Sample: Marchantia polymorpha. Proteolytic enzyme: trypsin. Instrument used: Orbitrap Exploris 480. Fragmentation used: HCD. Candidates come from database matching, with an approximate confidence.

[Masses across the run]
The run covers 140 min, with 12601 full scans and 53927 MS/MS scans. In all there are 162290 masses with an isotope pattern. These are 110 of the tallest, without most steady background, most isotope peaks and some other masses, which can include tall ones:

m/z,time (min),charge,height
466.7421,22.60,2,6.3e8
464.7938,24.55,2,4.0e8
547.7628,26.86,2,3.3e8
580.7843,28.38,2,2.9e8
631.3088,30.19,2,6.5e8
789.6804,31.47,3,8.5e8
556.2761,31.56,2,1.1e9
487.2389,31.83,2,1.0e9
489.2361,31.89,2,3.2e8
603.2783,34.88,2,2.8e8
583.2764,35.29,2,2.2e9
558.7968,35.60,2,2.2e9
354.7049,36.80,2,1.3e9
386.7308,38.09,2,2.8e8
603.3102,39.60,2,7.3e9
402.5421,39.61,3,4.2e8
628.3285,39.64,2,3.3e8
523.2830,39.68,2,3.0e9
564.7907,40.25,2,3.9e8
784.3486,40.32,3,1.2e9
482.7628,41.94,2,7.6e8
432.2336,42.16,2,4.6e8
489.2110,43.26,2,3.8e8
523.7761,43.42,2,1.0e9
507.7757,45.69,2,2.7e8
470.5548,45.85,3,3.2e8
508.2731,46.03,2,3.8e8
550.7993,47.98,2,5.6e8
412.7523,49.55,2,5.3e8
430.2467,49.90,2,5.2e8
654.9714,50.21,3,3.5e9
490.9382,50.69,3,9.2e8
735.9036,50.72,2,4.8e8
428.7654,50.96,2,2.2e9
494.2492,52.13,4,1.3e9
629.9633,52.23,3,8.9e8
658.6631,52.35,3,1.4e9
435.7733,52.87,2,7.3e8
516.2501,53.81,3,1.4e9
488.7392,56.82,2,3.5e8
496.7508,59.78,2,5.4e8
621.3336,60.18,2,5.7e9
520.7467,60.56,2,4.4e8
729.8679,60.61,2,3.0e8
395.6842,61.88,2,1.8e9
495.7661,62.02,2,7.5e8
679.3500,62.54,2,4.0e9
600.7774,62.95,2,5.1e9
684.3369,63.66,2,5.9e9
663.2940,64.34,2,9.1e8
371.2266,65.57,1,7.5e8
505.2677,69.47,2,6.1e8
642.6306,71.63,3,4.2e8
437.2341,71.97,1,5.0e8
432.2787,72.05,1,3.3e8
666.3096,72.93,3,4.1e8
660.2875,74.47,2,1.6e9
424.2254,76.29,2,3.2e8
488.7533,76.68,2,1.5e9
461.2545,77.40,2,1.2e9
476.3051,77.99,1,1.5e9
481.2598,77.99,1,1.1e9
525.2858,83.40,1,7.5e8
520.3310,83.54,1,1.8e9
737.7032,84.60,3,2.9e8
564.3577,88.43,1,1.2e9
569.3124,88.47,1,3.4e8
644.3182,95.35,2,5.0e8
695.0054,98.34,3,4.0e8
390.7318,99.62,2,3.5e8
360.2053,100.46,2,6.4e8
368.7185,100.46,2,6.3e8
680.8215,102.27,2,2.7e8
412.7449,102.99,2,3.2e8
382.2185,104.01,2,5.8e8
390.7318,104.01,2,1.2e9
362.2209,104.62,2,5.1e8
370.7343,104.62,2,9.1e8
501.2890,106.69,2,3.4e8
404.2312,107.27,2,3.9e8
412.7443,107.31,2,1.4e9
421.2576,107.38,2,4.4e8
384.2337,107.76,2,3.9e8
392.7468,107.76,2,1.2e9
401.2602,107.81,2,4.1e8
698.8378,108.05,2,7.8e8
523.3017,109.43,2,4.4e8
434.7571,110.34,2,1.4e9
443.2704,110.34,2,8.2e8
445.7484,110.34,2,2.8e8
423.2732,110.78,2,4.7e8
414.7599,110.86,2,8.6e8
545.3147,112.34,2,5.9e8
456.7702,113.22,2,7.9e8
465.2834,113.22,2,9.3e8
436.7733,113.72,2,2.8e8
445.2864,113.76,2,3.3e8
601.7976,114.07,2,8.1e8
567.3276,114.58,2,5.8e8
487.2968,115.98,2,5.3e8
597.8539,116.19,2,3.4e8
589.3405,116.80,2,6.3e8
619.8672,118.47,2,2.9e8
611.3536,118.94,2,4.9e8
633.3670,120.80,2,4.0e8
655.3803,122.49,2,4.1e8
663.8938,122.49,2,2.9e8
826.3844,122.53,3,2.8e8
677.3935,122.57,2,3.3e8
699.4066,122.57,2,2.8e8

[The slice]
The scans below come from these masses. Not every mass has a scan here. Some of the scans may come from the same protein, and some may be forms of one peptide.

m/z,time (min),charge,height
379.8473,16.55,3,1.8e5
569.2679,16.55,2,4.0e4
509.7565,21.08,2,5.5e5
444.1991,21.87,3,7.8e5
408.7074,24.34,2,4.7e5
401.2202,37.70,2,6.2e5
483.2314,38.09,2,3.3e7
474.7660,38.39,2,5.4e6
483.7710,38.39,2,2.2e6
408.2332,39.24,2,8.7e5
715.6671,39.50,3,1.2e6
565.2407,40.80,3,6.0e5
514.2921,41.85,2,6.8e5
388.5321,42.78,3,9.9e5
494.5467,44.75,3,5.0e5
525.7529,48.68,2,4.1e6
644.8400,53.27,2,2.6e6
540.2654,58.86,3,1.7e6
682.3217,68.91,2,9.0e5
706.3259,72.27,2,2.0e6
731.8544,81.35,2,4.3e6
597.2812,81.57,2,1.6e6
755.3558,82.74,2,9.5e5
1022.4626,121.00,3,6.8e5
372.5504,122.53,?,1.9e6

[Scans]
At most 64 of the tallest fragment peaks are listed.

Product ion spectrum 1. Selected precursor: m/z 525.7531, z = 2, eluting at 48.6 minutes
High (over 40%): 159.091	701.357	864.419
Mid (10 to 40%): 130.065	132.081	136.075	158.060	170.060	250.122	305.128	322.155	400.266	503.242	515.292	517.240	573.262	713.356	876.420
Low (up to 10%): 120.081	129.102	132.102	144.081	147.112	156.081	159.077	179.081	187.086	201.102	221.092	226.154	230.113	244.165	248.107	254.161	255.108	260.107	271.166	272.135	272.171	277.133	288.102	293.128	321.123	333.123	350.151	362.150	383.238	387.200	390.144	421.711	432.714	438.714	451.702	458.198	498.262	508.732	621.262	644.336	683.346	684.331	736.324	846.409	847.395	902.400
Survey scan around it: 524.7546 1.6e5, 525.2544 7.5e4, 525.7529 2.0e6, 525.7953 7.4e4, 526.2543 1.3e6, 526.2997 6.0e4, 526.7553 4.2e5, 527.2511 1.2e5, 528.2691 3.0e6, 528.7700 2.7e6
Peak identities:
y1+ +K	147.112
y2+ +P	244.165
y3+ +R	400.266
y4+ +D	515.292
y5+ +E	644.336
y6+ +G	701.357
y7+ +Y	864.419
y7++	432.714
b2+ +WY	350.151
y1-H2O+	129.102
y2-H2O+	226.154
y3-NH3+	383.238
y4-NH3+	498.262
y6-H2O+	683.346
y6-NH3+	684.331
y7-H2O+	846.409
y7-NH3+	847.395
a2+	322.155
precursor-NH3++	517.240
int YG	221.092
int RP	254.161
int DR	272.135
int GEDR	458.198
imm(Y)	136.075
imm(W)	159.091
Putative peptide: WYGEDRPK 99%

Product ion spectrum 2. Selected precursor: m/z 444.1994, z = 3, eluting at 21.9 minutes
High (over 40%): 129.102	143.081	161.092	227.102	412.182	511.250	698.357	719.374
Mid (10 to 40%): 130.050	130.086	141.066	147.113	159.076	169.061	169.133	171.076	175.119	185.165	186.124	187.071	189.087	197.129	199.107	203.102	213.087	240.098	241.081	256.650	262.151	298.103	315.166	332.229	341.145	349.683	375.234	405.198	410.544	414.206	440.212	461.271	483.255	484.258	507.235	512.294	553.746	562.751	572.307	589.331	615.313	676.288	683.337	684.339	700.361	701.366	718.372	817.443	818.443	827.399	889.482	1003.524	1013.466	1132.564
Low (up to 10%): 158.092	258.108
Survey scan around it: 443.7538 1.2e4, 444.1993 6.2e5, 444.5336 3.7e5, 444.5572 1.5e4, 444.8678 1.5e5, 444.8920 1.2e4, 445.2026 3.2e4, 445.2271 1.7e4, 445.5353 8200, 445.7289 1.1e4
Peak identities:
y1+ +R	175.119
y2+ +S	262.151
y3+ +L	375.234
y4+ +H	512.294
y4++	256.650
y6+ +GE	698.357
y6++	349.683
y7+ +E	827.399
y7++	414.206
y9+ +GE	1013.466
y9++	507.235
b2+ +ST	189.087
y1-NH3+	158.092
y7-H2O++	405.198
y10-H2O++	562.751
b2-H2O+	171.076
a2+	161.092
Putative peptide: STEGEEGEHLSR 99%
Apparently also in the isolation window: VPENAVEQEGKK, 3+, precursor 443.23. Ions: y1+ 147.113, b2+ 197.129, y3+ 332.229, b4+ 440.212, y4+ 461.271, b5+ 511.250, y5+ 589.331, y6+ 718.372, y7+ 817.443

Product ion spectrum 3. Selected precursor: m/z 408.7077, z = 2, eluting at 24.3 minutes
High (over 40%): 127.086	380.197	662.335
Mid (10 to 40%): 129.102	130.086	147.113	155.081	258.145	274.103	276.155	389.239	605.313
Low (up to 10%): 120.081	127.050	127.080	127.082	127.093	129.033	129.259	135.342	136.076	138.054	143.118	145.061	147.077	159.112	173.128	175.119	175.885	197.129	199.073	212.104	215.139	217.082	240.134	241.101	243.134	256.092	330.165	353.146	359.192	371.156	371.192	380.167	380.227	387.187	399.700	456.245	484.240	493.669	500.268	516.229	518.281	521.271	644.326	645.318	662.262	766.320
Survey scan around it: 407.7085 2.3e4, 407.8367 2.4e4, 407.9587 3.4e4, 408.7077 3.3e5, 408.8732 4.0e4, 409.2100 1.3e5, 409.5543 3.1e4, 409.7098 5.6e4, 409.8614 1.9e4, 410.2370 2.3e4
Peak identities: -
Putative peptide: unknown

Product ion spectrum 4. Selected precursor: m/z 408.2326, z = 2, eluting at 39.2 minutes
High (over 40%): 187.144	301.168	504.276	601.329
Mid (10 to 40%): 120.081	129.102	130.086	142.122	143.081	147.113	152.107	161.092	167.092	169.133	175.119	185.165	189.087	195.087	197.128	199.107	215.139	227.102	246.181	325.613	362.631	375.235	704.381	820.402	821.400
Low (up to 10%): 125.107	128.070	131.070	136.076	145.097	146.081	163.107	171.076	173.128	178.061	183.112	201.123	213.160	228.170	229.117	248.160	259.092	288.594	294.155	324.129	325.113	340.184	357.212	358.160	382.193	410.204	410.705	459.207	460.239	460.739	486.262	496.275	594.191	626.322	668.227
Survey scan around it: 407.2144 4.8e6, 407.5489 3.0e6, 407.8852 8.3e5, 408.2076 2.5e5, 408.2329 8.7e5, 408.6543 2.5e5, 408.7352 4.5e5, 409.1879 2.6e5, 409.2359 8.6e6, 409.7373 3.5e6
Peak identities:
y1+ +R	175.119
y3+ +TV	375.235
y4+ +E	504.276
y5+ +P	601.329
y5++	301.168
b2+ +TI	215.139
y4-H2O+	486.262
b2-H2O+	197.128
a2+	187.144
int IPE	340.184
Putative peptide: TIPETVR 50% / LTPELSR 10%
Different peptides fit this precursor.

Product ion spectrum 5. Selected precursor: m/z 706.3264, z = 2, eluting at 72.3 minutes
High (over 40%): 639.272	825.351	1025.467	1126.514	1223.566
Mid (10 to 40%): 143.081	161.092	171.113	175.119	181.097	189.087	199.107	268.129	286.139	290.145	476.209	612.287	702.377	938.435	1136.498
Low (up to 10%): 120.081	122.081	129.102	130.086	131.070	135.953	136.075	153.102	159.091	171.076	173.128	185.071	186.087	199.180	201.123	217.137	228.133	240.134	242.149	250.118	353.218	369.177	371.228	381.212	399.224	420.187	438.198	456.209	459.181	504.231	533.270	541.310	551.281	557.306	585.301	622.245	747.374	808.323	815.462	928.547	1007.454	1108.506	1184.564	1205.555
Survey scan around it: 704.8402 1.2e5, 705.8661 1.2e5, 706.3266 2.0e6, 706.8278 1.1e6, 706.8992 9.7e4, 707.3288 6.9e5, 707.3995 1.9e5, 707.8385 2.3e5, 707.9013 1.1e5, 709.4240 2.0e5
Peak identities:
y1+ +R	175.119
y2+ +D	290.145
y4+ +GE	476.209
y5+ +Y	639.272
y6+ +W	825.351
y7+ +I	938.435
y8+ +S	1025.467
y9+ +T	1126.514
y10+ +P	1223.566
y10++	612.287
b2+ +ST	189.087
b3+ +P	286.139
y4-NH3+	459.181
y5-NH3+	622.245
y6-NH3+	808.323
y8-H2O+	1007.454
y8-H2O++	504.231
y9-H2O+	1108.506
y10-H2O+	1205.555
b2-H2O+	171.076
b3-H2O+	268.129
b4-H2O+	369.177
b5-H2O+	456.209
a2+	161.092
int TP-CO	171.113
int SI-CO	173.128
int TP-H2O	181.097
int TP	199.107
int SI	201.123
int PTSI	399.224
int PTSIW	585.301
imm(Y)	136.075
imm(W)	159.091
Putative peptide: STPTSIWYGEDR 99%

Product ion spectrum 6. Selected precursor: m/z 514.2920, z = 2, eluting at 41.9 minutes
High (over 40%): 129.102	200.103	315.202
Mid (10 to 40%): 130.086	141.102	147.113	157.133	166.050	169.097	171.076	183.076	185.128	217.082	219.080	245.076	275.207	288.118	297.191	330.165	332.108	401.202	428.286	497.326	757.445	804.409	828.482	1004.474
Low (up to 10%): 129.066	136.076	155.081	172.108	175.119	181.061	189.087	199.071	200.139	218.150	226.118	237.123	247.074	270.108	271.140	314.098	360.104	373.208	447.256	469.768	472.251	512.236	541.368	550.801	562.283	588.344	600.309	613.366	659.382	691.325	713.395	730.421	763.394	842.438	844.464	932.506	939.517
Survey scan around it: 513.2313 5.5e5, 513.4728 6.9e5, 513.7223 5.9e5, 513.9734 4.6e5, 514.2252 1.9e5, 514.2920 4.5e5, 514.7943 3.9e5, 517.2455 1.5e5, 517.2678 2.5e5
Peak identities:
y1+ +K	147.113
y2+ +A	218.150
y3+ +P	315.202
y4+ +I	428.286
y5+ +I	541.368
y7+ +SE	757.445
y8+ +A	828.482
b2+ +AQ	200.103
b3+ +A	271.140
y1-H2O+	129.102
y1-NH3+	130.086
y2-H2O+	200.139
y3-H2O+	297.191
y9-NH3+	939.517
y9-H2O++	469.768
b2-NH3+	183.076
a2+	172.108
int ASE-H2O	270.108
int ASE	288.118
int SEI	330.165
int ASEI	401.202
Putative peptide: AQASEIIPAK 99%

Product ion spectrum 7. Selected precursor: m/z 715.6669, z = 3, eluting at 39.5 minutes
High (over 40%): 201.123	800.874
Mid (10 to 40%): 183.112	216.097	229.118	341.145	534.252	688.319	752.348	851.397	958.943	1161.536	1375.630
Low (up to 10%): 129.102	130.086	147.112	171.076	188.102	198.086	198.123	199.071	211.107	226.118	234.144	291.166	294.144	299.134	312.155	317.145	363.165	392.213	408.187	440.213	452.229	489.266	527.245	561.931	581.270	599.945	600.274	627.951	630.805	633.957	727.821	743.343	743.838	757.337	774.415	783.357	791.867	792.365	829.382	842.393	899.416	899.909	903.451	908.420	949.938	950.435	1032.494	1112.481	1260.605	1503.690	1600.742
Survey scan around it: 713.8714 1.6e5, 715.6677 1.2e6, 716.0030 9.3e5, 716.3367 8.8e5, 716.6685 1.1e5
Peak identities:
y1+ +K	147.112
y2+ +S	234.144
y3+ +G	291.166
y4+ +T	392.213
y5+ +P	489.266
y7+ +RE	774.415
y8+ +E	903.451
y8++	452.229
y9+ +E	1032.494
y10+ +E	1161.536
y10++	581.270
y11+ +V	1260.605
y11++	630.805
y12+ +D	1375.630
y12++	688.319
y13+ +Q	1503.690
y13++	752.348
y14+ +P	1600.742
y14++	800.874
y15++ +T	851.397
y16++ +N	908.420
y17++ +T	958.943
b2+ +EV	229.118
y1-H2O+	129.102
y1-NH3+	130.086
y13-H2O++	743.343
y13-NH3++	743.838
y14-H2O++	791.867
y14-NH3++	792.365
y15-H2O++	842.393
y16-H2O++	899.416
y16-NH3++	899.909
y17-H2O++	949.938
y17-NH3++	950.435
b2-H2O+	211.107
b3-H2O+	312.155
b5-H2O+	527.245
a2+	201.123
int TN-CO	188.102
int TN-H2O	198.086
int PQ-CO	198.123
int TN	216.097
int PQ	226.118
int TNT-H2O	299.134
int TNT	317.145
int PQD	341.145
int PQDV	440.213
Putative peptide: EVTNTPQDVEEEREPTGSK 99%

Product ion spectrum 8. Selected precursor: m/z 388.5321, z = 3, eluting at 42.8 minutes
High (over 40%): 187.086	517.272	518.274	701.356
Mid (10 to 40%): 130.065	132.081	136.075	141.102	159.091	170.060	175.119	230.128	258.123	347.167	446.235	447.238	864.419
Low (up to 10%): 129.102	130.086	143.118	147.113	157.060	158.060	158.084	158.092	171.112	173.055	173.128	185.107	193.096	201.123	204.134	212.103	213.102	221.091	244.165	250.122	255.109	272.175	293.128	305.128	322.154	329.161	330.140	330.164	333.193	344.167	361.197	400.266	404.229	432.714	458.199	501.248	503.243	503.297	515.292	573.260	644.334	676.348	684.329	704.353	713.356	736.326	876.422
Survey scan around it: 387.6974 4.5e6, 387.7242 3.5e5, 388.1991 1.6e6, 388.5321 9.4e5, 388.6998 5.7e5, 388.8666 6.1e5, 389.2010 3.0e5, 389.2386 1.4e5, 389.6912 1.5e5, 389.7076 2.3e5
Compared with scan 1, the neutral mass is about 113.08 Da heavier. Shared peaks include that scan's y1+, y2+, y3+, y4+, y5+, y6+, y7+ and y7++.
Peak identities:
y1+ +K	147.113
y2+ +P	244.165
y3+ +R	400.266
y4+ +D	515.292
y5+ +E	644.334
y6+ +G	701.356
y7+ +Y	864.419
y7++	432.714
y1-H2O+	129.102
y1-NH3+	130.086
y6-NH3+	684.329
a2+	272.175
int GEDR	458.199
imm(Y)	136.075
imm(W)	159.091
Putative peptide: IWYGEDRPK 98%

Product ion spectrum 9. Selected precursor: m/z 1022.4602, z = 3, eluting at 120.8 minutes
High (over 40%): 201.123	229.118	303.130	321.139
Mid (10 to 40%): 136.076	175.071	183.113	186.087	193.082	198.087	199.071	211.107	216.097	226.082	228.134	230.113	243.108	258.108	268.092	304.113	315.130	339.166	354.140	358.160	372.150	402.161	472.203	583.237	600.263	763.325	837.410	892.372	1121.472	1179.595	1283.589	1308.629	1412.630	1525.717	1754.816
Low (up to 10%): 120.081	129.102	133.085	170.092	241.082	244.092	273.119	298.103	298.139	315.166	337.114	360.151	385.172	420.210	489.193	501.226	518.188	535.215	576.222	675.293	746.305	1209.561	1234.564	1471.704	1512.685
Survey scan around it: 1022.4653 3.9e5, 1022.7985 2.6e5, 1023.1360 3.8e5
Peak identities: -
Putative peptide: unidentified

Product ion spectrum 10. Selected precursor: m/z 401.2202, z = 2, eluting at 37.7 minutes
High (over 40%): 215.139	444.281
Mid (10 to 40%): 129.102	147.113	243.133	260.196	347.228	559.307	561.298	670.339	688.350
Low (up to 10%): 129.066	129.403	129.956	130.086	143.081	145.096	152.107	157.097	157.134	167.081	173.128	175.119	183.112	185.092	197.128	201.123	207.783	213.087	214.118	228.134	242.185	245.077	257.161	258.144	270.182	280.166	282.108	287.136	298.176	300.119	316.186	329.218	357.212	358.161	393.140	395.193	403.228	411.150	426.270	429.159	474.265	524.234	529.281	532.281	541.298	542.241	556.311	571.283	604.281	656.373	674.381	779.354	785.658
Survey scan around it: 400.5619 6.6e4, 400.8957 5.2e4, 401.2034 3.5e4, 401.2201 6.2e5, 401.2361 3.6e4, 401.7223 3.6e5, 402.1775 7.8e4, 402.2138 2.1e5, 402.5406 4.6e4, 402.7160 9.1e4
Peak identities:
y1+ +K	147.113
y2+ +L	260.196
y3+ +S	347.228
y4+ +P	444.281
y5+ +D	559.307
y6+ +E	688.350
b2+ +LE	243.133
b3+ +D	358.161
b5+ +PS	542.241
y1-H2O+	129.102
y1-NH3+	130.086
y2-H2O+	242.185
y3-H2O+	329.218
y4-H2O+	426.270
y5-H2O+	541.298
y6-H2O+	670.339
b5-H2O+	524.234
a2+	215.139
int PS-CO	157.097
int PS-H2O	167.081
int SL-CO	173.128
int SL-H2O	183.112
int PS	185.092
int SL	201.123
int DP	213.087
int ED	245.077
int PSL-H2O	280.166
int DPS-H2O	282.108
int PSL	298.176
int DPS	300.119
int EDPS	429.159
Putative peptide: LEDPSLK 99%

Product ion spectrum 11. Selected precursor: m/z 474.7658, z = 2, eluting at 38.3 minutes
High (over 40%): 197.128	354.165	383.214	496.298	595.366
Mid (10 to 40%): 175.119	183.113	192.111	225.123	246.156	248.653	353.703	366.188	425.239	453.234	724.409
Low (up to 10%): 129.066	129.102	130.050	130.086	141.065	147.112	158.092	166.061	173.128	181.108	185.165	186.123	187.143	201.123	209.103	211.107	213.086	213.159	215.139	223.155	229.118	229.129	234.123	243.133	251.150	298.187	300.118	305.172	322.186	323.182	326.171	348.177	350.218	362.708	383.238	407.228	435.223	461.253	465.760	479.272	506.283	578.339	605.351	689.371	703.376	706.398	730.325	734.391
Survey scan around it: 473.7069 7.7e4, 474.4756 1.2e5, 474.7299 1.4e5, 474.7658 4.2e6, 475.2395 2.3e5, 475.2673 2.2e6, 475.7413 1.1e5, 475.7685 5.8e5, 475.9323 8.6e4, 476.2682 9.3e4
Peak identities:
y1+ +R	175.119
y2+ +A	246.156
y3+ +H	383.214
y4+ +I	496.298
y4++	248.653
y5+ +V	595.366
y5++	298.187
y6+ +E(-h2o)	706.398
y6++	353.703
b2+ +EL	243.133
b3+ +E(-h2o)	354.165
b4+ +V	453.234
b6+ +IH	703.376
y1-NH3+	158.092
y2-NH3+	229.129
y3-NH3+	366.188
y4-NH3+	479.272
y5-NH3+	578.339
y6-NH3+	689.371
b2-H2O+	225.123
b4-H2O+	435.223
a2+	215.139
a3+	326.171
a4+	425.239
precursor-H2O++	465.760
int HA-CO	181.108
int E(-h2o)V-CO	183.113
int VI-CO	185.165
int HA	209.103
int E(-h2o)V	211.107
int VI	213.159
int IH-CO	223.155
int IH	251.150
int IHA	322.186
int VIH	350.218
int E(-h2o)VIH	461.253
Putative peptide: ELE(-h2o)VIHAR 70% / E(-h2o)LEVIHAR 20%
The fragments leave the site open.

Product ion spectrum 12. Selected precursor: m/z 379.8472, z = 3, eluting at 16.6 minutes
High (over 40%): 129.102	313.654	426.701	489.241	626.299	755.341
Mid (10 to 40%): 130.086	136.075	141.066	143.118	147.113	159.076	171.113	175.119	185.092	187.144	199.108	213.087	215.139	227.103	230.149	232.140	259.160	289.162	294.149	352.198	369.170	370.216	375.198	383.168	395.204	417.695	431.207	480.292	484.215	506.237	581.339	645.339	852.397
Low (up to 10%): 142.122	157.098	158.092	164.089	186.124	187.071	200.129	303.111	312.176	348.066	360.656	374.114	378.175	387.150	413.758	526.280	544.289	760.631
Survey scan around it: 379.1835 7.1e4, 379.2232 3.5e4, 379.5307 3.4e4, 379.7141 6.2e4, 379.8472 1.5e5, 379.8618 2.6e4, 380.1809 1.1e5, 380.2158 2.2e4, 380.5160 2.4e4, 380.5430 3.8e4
Peak identities:
y1+ +R	175.119
y2+ +N	289.162
y4+ +AE	489.241
y5+ +H	626.299
y5++	313.654
y6+ +E	755.341
y6++	378.175
y7+ +P	852.397
y7++	426.701
y8++ +D	484.215
b2+ +VA	171.113
y1-NH3+	158.092
y6-H2O++	369.170
y7-H2O++	417.695
a2+	143.118
int AD-CO	159.076
int DP-CO	185.092
int AD	187.071
int PE-CO	199.108
int DP	213.087
int PE	227.103
Putative peptide: VADPEHAENR 99%

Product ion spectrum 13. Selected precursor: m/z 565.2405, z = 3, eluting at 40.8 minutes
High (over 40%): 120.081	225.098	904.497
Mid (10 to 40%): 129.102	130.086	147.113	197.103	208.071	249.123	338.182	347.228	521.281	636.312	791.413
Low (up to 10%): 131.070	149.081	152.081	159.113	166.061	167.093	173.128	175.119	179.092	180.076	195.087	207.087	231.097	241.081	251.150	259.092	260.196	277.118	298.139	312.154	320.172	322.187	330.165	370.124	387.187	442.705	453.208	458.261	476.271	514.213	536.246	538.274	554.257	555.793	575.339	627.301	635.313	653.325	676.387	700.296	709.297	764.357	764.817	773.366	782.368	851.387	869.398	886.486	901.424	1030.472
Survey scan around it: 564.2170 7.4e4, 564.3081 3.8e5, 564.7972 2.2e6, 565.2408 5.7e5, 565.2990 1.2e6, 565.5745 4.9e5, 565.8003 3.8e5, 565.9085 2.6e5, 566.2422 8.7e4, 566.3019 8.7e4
Peak identities:
y1+ +R	175.119
y2+ +F	322.187
y5+ +GQE	636.312
y6+ +H	773.366
y6++	387.187
y7+ +Q	901.424
y8+ +E	1030.472
y11++ +EEE	709.297
b2+ +FE	277.118
y7-NH3++	442.705
y11-H2O++	700.296
y12-H2O++	764.817
a2+	249.123
imm(F)	120.081
Putative peptide: FEEEEEQHGQEFR 99%
Apparently also in the isolation window: SHLDTVESLK, 2+, precursor 564.80. Ions: y1+ 147.113, b2+ 225.098, y2+ 260.196, b3+ 338.182, y3+ 347.228, b4+ 453.208, y4+ 476.271, b5+ 554.257, y5+ 575.339, b6+ 653.325, y6+ 676.387, b7+ 782.368, y7+ 791.413, b8+ 869.398, y8+ 904.497

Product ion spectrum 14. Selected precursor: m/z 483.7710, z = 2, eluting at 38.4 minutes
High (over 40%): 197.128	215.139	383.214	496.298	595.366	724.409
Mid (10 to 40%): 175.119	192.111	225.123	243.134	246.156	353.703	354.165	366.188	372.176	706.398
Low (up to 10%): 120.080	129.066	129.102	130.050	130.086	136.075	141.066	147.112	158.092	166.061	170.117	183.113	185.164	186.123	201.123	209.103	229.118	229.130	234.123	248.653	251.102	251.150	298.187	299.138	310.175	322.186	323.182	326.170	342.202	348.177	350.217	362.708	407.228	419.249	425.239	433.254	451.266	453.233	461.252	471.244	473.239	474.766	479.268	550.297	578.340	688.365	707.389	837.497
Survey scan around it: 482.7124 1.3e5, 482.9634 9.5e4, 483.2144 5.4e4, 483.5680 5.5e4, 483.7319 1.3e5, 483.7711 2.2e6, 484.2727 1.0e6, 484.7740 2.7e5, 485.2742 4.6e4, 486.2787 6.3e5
Peak identities:
y1+ +R	175.119
y2+ +A	246.156
y3+ +H	383.214
y4+ +I	496.298
y4++	248.653
y5+ +V	595.366
y5++	298.187
y6+ +E	724.409
y6++	362.708
y7+ +L	837.497
y7++	419.249
b2+ +EL	243.134
b3+ +E	372.176
b4+ +V	471.244
y1-NH3+	158.092
y2-NH3+	229.130
y3-NH3+	366.188
y4-NH3+	479.268
y5-NH3+	578.340
y6-H2O+	706.398
y6-NH3+	707.389
y6-H2O++	353.703
b2-H2O+	225.123
b3-H2O+	354.165
b4-H2O+	453.233
a2+	215.139
precursor-H2O++	474.766
int EV-CO	201.123
int HA	209.103
int EV	229.118
int IH	251.150
int IHA	322.186
int LEV	342.202
int VIH	350.217
Putative peptide: ELEVIHAR 99%

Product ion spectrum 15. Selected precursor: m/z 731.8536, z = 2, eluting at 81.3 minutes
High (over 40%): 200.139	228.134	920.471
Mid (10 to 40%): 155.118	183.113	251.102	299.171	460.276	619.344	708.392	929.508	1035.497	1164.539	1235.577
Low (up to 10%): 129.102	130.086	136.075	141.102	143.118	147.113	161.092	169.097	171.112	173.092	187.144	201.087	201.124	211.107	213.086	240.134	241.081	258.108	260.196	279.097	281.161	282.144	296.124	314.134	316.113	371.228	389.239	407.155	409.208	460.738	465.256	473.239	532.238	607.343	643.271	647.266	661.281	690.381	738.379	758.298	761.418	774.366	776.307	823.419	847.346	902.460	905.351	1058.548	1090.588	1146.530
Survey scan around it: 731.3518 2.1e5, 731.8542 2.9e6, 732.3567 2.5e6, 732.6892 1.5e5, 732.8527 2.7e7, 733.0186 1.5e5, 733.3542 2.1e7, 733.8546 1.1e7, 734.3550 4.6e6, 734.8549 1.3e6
Peak identities:
y1+ +K	147.113
y2+ +L	260.196
y3+ +E	389.239
y4+ +A	460.276
y5+ +F	607.343
y6+ +T	708.392
y7+ +D	823.419
y8+ +P	920.471
y8++	460.738
y9+ +D	1035.497
y10+ +E	1164.539
y11+ +A	1235.577
b2+ +NL	228.134
b3+ +A	299.171
y1-H2O+	129.102
y1-NH3+	130.086
y3-H2O+	371.228
y6-H2O+	690.381
y8-H2O+	902.460
y10-H2O+	1146.530
b2-NH3+	211.107
b3-H2O+	281.161
b3-NH3+	282.144
a2+	200.139
int AE-CO	173.092
int AE	201.087
int DP	213.086
int PDT-H2O	296.124
int PDT	314.134
int AED	316.113
int PDTFA	532.238
int PDTFAE	661.281
Putative peptide: NLAEDPDTFAELK 99%

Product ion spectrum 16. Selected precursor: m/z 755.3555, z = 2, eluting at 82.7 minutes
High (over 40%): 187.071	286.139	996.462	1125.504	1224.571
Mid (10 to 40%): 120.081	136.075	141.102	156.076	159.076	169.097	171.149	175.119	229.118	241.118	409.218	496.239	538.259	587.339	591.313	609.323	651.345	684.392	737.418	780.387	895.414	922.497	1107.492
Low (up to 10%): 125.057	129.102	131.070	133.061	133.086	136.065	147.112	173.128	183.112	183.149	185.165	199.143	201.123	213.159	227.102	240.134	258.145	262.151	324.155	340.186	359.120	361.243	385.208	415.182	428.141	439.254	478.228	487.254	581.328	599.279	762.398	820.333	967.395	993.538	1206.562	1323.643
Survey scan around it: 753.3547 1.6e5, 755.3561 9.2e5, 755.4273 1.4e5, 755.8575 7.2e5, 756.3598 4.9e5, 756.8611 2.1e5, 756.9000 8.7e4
Peak identities:
y1+ +R	175.119
y2+ +S	262.151
y3+ +F	409.218
y4+ +E	538.259
y5+ +L	651.345
y6+ +E	780.387
y7+ +D	895.414
y8+ +T	996.462
y9+ +E	1125.504
y10+ +V	1224.571
y11+ +V	1323.643
b2+ +DA	187.071
b3+ +V	286.139
b4+ +V	385.208
y9-H2O+	1107.492
y10-H2O+	1206.562
b5-H2O+	496.239
a2+	159.076
a3+	258.145
int VV-CO	171.149
int VV	199.143
int VE-CO	201.123
int VE	229.118
imm(F)	120.081
Putative peptide: DAVVETDELEFSR 99%

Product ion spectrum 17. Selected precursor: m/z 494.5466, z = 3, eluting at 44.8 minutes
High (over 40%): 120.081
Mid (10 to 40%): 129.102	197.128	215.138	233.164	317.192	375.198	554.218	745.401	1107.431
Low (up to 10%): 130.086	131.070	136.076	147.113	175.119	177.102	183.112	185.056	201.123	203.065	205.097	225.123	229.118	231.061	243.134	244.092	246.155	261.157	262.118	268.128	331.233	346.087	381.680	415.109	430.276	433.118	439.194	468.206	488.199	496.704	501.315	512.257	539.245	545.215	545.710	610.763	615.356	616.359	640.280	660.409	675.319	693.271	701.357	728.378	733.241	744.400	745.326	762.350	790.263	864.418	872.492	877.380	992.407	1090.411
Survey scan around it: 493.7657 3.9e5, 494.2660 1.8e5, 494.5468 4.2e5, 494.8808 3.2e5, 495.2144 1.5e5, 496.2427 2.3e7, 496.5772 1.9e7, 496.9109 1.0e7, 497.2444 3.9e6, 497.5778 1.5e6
Peak identities:
y1+ +K	147.113
y2+ +N	261.157
y5+ +HGG	512.257
y6+ +Y	675.319
y7+ +S	762.350
y7++	381.680
y8+ +D	877.380
y8++	439.194
y9+ +D	992.407
y9++	496.704
y11++ +ID	610.763
b3+ +GGF	262.118
b4+ +I	375.198
b10+	1107.431
b10++	554.218
y1-H2O+	129.102
y1-NH3+	130.086
y7-NH3+	745.326
y9-NH3++	488.199
y10-NH3+	1090.411
y10-NH3++	545.710
b10-H2O++	545.215
int GF-CO	177.102
int DS-H2O	185.056
int ID-CO	201.123
int DS	203.065
int GF	205.097
int ID	229.118
int DD	231.061
int DDD	346.087
int DDDS	433.118
imm(F)	120.081
imm(Y)	136.076
Putative peptide: GGFIDDDSYHGGNK 99%

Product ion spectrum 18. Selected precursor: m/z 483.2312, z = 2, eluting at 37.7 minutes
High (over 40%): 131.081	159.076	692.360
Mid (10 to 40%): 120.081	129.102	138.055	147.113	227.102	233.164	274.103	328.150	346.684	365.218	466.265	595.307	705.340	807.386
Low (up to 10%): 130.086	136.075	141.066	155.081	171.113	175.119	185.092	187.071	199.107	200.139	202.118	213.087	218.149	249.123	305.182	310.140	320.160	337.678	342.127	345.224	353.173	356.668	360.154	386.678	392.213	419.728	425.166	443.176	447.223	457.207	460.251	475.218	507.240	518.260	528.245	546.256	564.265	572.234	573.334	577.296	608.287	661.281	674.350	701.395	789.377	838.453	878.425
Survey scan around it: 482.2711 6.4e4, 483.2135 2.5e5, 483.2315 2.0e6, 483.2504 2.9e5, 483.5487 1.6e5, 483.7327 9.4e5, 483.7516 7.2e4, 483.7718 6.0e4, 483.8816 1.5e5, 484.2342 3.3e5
Peak identities:
y1+ +K	147.113
y2+ +A	218.149
y3+ +F	365.218
y4+ +T	466.265
y5+ +E	595.307
y6+ +P	692.360
y6++	346.684
y7+ +D	807.386
y8+ +A	878.425
b2+ +SA	159.076
b3+ +D	274.103
y1-H2O+	129.102
y1-NH3+	130.086
y2-H2O+	200.139
y5-H2O+	577.296
y6-H2O+	674.350
y6-H2O++	337.678
y7-H2O+	789.377
b2-H2O+	141.066
a2+	131.081
int DP-CO	185.092
int AD	187.071
int PE-CO	199.107
int DP	213.087
int PE	227.102
int TF	249.123
int PET-H2O	310.140
int TFA	320.160
int PET	328.150
int DPE	342.127
int DPET	443.176
int PETF	475.218
int PETFA	546.256
imm(F)	120.081
Putative peptide: SADPETFAK 99%

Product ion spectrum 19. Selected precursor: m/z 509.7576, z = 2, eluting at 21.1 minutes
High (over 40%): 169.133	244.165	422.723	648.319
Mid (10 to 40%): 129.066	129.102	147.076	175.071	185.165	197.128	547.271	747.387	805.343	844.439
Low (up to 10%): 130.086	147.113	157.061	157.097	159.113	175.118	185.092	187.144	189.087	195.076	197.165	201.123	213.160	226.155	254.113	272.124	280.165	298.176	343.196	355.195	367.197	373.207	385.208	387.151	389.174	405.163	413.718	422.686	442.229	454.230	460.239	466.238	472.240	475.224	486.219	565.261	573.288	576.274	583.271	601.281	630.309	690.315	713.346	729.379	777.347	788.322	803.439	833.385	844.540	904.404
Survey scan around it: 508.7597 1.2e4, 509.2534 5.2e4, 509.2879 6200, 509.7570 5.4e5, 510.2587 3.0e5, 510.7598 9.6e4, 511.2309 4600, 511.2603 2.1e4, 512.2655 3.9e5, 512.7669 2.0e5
Peak identities:
y1+ +K	147.113
y2+ +P	244.165
y3+ +E	373.207
y4+ +S	460.239
y5+ +S	547.271
y6+ +T	648.319
y7+ +V	747.387
y8+ +P	844.439
y8++	422.723
y9++ +S	466.238
b2+ +SS	175.071
b3+ +P	272.124
b5+ +VT	472.240
y1-H2O+	129.102
y1-NH3+	130.086
y2-H2O+	226.155
y3-H2O+	355.195
y4-H2O+	442.229
y6-H2O+	630.309
y7-H2O+	729.379
y8-H2O++	413.718
b2-H2O+	157.061
b3-H2O+	254.113
b5-H2O+	454.230
a2+	147.076
int SP-CO	157.097
int PV-CO	169.133
int SP	185.092
int TS	189.087
int PV	197.128
int VT	201.123
int PVT-H2O	280.165
int PVT	298.176
int SPVT	385.208
int TSSE	405.163
int PVTSSE	601.281
Putative peptide: SSPVTSSEPK 99%

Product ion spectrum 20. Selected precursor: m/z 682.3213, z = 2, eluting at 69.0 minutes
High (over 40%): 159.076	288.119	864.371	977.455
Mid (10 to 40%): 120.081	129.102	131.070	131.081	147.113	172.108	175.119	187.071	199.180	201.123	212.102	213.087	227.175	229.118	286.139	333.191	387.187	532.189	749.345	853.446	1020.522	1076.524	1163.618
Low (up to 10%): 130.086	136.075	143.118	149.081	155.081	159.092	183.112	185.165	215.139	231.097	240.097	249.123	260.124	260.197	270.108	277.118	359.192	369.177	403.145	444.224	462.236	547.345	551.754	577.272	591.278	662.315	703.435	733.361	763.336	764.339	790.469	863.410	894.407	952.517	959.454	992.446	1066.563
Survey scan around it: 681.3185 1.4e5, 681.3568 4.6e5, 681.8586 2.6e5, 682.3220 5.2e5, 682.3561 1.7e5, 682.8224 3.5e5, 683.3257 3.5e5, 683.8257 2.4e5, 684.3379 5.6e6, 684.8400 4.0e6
Peak identities:
y1+ +K	147.113
y2+ +W	333.191
y3+ +E	462.236
y4+ +E	591.278
y5+ +A	662.315
y6+ +S	749.345
y7+ +D	864.371
y8+ +I	977.455
y9+ +V	1076.524
b2+ +TG	159.076
b3+ +E	288.119
b4+ +V	387.187
y1-H2O+	129.102
y1-NH3+	130.086
y3-H2O+	444.224
y8-H2O+	959.454
b3-H2O+	270.108
b4-H2O+	369.177
a2+	131.081
a3+	260.124
a4+	359.192
int GE	187.071
int EV-CO	201.123
int EV	229.118
int GEV	286.139
int DSAE	403.145
imm(W)	159.092
Putative peptide: TGEVIDSAEEWK 99%

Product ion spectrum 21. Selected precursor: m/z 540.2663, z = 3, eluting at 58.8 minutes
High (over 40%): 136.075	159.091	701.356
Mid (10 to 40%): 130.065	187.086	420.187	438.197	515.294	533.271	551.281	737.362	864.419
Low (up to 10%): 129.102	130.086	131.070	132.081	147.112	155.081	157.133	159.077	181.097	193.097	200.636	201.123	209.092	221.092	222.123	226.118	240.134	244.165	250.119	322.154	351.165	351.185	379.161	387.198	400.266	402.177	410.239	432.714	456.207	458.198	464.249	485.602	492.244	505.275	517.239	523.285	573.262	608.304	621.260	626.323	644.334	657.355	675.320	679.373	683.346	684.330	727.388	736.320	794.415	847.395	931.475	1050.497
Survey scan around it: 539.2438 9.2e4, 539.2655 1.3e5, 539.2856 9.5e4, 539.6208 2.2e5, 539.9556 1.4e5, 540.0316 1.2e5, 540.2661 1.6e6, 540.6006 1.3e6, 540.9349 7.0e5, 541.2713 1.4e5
Peak identities:
y1+ +K	147.112
y2+ +P	244.165
y3+ +R	400.266
y3++	200.636
y4+ +D	515.294
y5+ +E	644.334
y6+ +G	701.356
y6++	351.185
y7+ +Y	864.419
y7++	432.714
y8+ +W	1050.497
b5+	456.207
y1-H2O+	129.102
y1-NH3+	130.086
y5-H2O+	626.323
y6-H2O+	683.346
y6-NH3+	684.330
y7-NH3+	847.395
y8-NH3++	517.239
b3-H2O+	250.119
b4-H2O+	351.165
b5-H2O+	438.197
b6-H2O+	551.281
b7-H2O+	737.362
a3+	240.134
int T(-h2o)P	181.097
int YG-CO	193.097
int SI	201.123
int YG	221.092
int GEDR	458.198
imm(Y)	136.075
imm(W)	159.091
Putative peptide: ST(-h2o)PTSIWYGEDRPK 50% / S(-h2o)TPTSIWYGEDRPK 30% / STPT(-h2o)SIWYGEDRPK 10%
The fragments leave the site open.

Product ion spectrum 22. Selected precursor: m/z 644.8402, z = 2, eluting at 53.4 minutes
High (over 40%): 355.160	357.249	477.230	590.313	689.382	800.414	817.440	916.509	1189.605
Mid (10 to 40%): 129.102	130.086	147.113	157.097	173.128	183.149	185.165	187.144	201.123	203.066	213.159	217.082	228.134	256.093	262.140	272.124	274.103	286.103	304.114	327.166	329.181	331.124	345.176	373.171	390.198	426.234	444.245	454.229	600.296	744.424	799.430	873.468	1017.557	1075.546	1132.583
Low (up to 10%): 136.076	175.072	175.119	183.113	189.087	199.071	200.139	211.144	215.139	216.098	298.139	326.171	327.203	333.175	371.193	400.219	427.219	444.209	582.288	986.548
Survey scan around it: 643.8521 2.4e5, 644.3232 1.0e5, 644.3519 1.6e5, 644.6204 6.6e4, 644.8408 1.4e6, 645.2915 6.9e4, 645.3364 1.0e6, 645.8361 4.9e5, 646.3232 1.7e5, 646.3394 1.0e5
Peak identities:
y1+ +K	147.113
y2+ +D	262.140
y3+ +A	333.175
y4+ +G	390.198
y5+ +S	477.230
y6+ +I	590.313
y7+ +V	689.382
y8+ +Q	817.440
y9+ +V	916.509
y10+ +T	1017.557
y11+ +D	1132.583
y12+ +G	1189.605
b2+ +VG	157.097
b3+ +D	272.124
b4+ +T	373.171
b6+ +VQ	600.296
y1-NH3+	130.086
y8-H2O+	799.430
y8-NH3+	800.414
y8-H2O++	400.219
b4-H2O+	355.160
b5-H2O+	454.229
b6-H2O+	582.288
a2+	129.102
a4+	345.176
int TV-CO	173.128
int TV-H2O	183.113
int VI-CO	185.165
int DT-CO	189.087
int DT-H2O	199.071
int VQ-CO	200.139
int TV	201.123
int VI	213.159
int SGA	216.098
int DT	217.082
int VQ	228.134
int GDT-H2O	256.093
int GDT	274.103
int VQV	327.203
int TVQ	329.181
int SGAD	331.124
int DTVQ	444.209
Putative peptide: VGDTVQVISGADK 99%
Apparently also in the isolation window: SDTLENSSVPIK, 2+, precursor 645.33. Ions: b2+ 203.066, b3+ 304.114, y3+ 357.249, y7+ 744.424, y8+ 873.468, y9+ 986.548

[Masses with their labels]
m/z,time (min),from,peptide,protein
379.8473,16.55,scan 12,VADPEHAENR,PUM-HD domain-containing protein (A0A176VYZ3)
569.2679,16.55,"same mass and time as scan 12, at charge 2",VADPEHAENR,PUM-HD domain-containing protein (A0A176VYZ3)
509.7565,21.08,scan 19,SSPVTSSEPK,non-specific serine/threonine protein kinase (A0A176WCP7)
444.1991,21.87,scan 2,STEGEEGEHLSR,PUM-HD domain-containing protein (A0A176VYZ3)
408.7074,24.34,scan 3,unknown,-
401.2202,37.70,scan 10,LEDPSLK,PUM-HD domain-containing protein (A0A176VYZ3)
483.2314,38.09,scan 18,SADPETFAK,"Chlorophyll a-b binding protein, chloroplastic (A0A176WAT8)"
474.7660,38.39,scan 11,ELE(-h2o)VIHAR (site uncertain),"a variant or close relative of Chlorophyll a-b binding protein, chloroplastic (A0A176WAT8)"
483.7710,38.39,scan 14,ELEVIHAR,"a variant or close relative of Chlorophyll a-b binding protein, chloroplastic (A0A176WAT8)"
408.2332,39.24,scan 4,TIPETVR (only a guess),-
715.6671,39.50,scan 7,EVTNTPQDVEEEREPTGSK,PUM-HD domain-containing protein (A0A176VYZ3)
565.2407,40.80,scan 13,FEEEEEQHGQEFR,PUM-HD domain-containing protein (A0A176VYZ3)
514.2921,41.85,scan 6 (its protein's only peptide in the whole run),AQASEIIPAK,"Translation factor GUF1 homolog, chloroplastic (A0AAF6C177) (rests on one peptide)"
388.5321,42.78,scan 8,IWYGEDRPK,"Chlorophyll a-b binding protein, chloroplastic (A0A176WAT8)"
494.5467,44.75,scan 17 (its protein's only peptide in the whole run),GGFIDDDSYHGGNK,Branchpoint-bridging protein (A0A176VJT5) (rests on one peptide)
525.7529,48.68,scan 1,WYGEDRPK,"Chlorophyll a-b binding protein, chloroplastic (A0A176WAT8)"
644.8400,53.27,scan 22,VGDTVQVISGADK,KOW domain-containing protein (A0A176W331)
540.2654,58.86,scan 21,ST(-h2o)PTSIWYGEDRPK (site uncertain),"Chlorophyll a-b binding protein, chloroplastic (A0A176WAT8)"
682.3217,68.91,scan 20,TGEVIDSAEEWK,KOW domain-containing protein (A0A176W331)
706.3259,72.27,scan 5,STPTSIWYGEDR,"Chlorophyll a-b binding protein, chloroplastic (A0A176WAT8)"
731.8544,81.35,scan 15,NLAEDPDTFAELK,"Chlorophyll a-b binding protein, chloroplastic (A0A176WAT8)"
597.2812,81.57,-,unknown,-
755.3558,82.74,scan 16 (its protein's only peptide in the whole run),DAVVETDELEFSR,Ribosomal RNA-processing protein 14/surfeit locus protein 6 C-terminal domain-containing protein (A0A176VU80) (rests on one peptide)
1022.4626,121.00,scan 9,unknown,-
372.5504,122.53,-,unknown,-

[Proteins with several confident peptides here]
- Scans 1, 5, 8, 11, 14, 15, 18 and 21: 7 peptides of Chlorophyll a-b binding protein, chloroplastic (AXG93_1527s1090, A0A176WAT8) or of its close relatives.
- Scans 2, 7, 10, 12 and 13: 5 peptides of PUM-HD domain-containing protein (AXG93_4601s1280, A0A176VYZ3). These scans cover residues 53-65, 69-80, 651-679 and 808-814 of its 854 residues.
- Scans 20 and 22: 2 peptides of KOW domain-containing protein (AXG93_1440s1090, A0A176W331). These scans cover residues 120-132 and 213-224 of its 236 residues.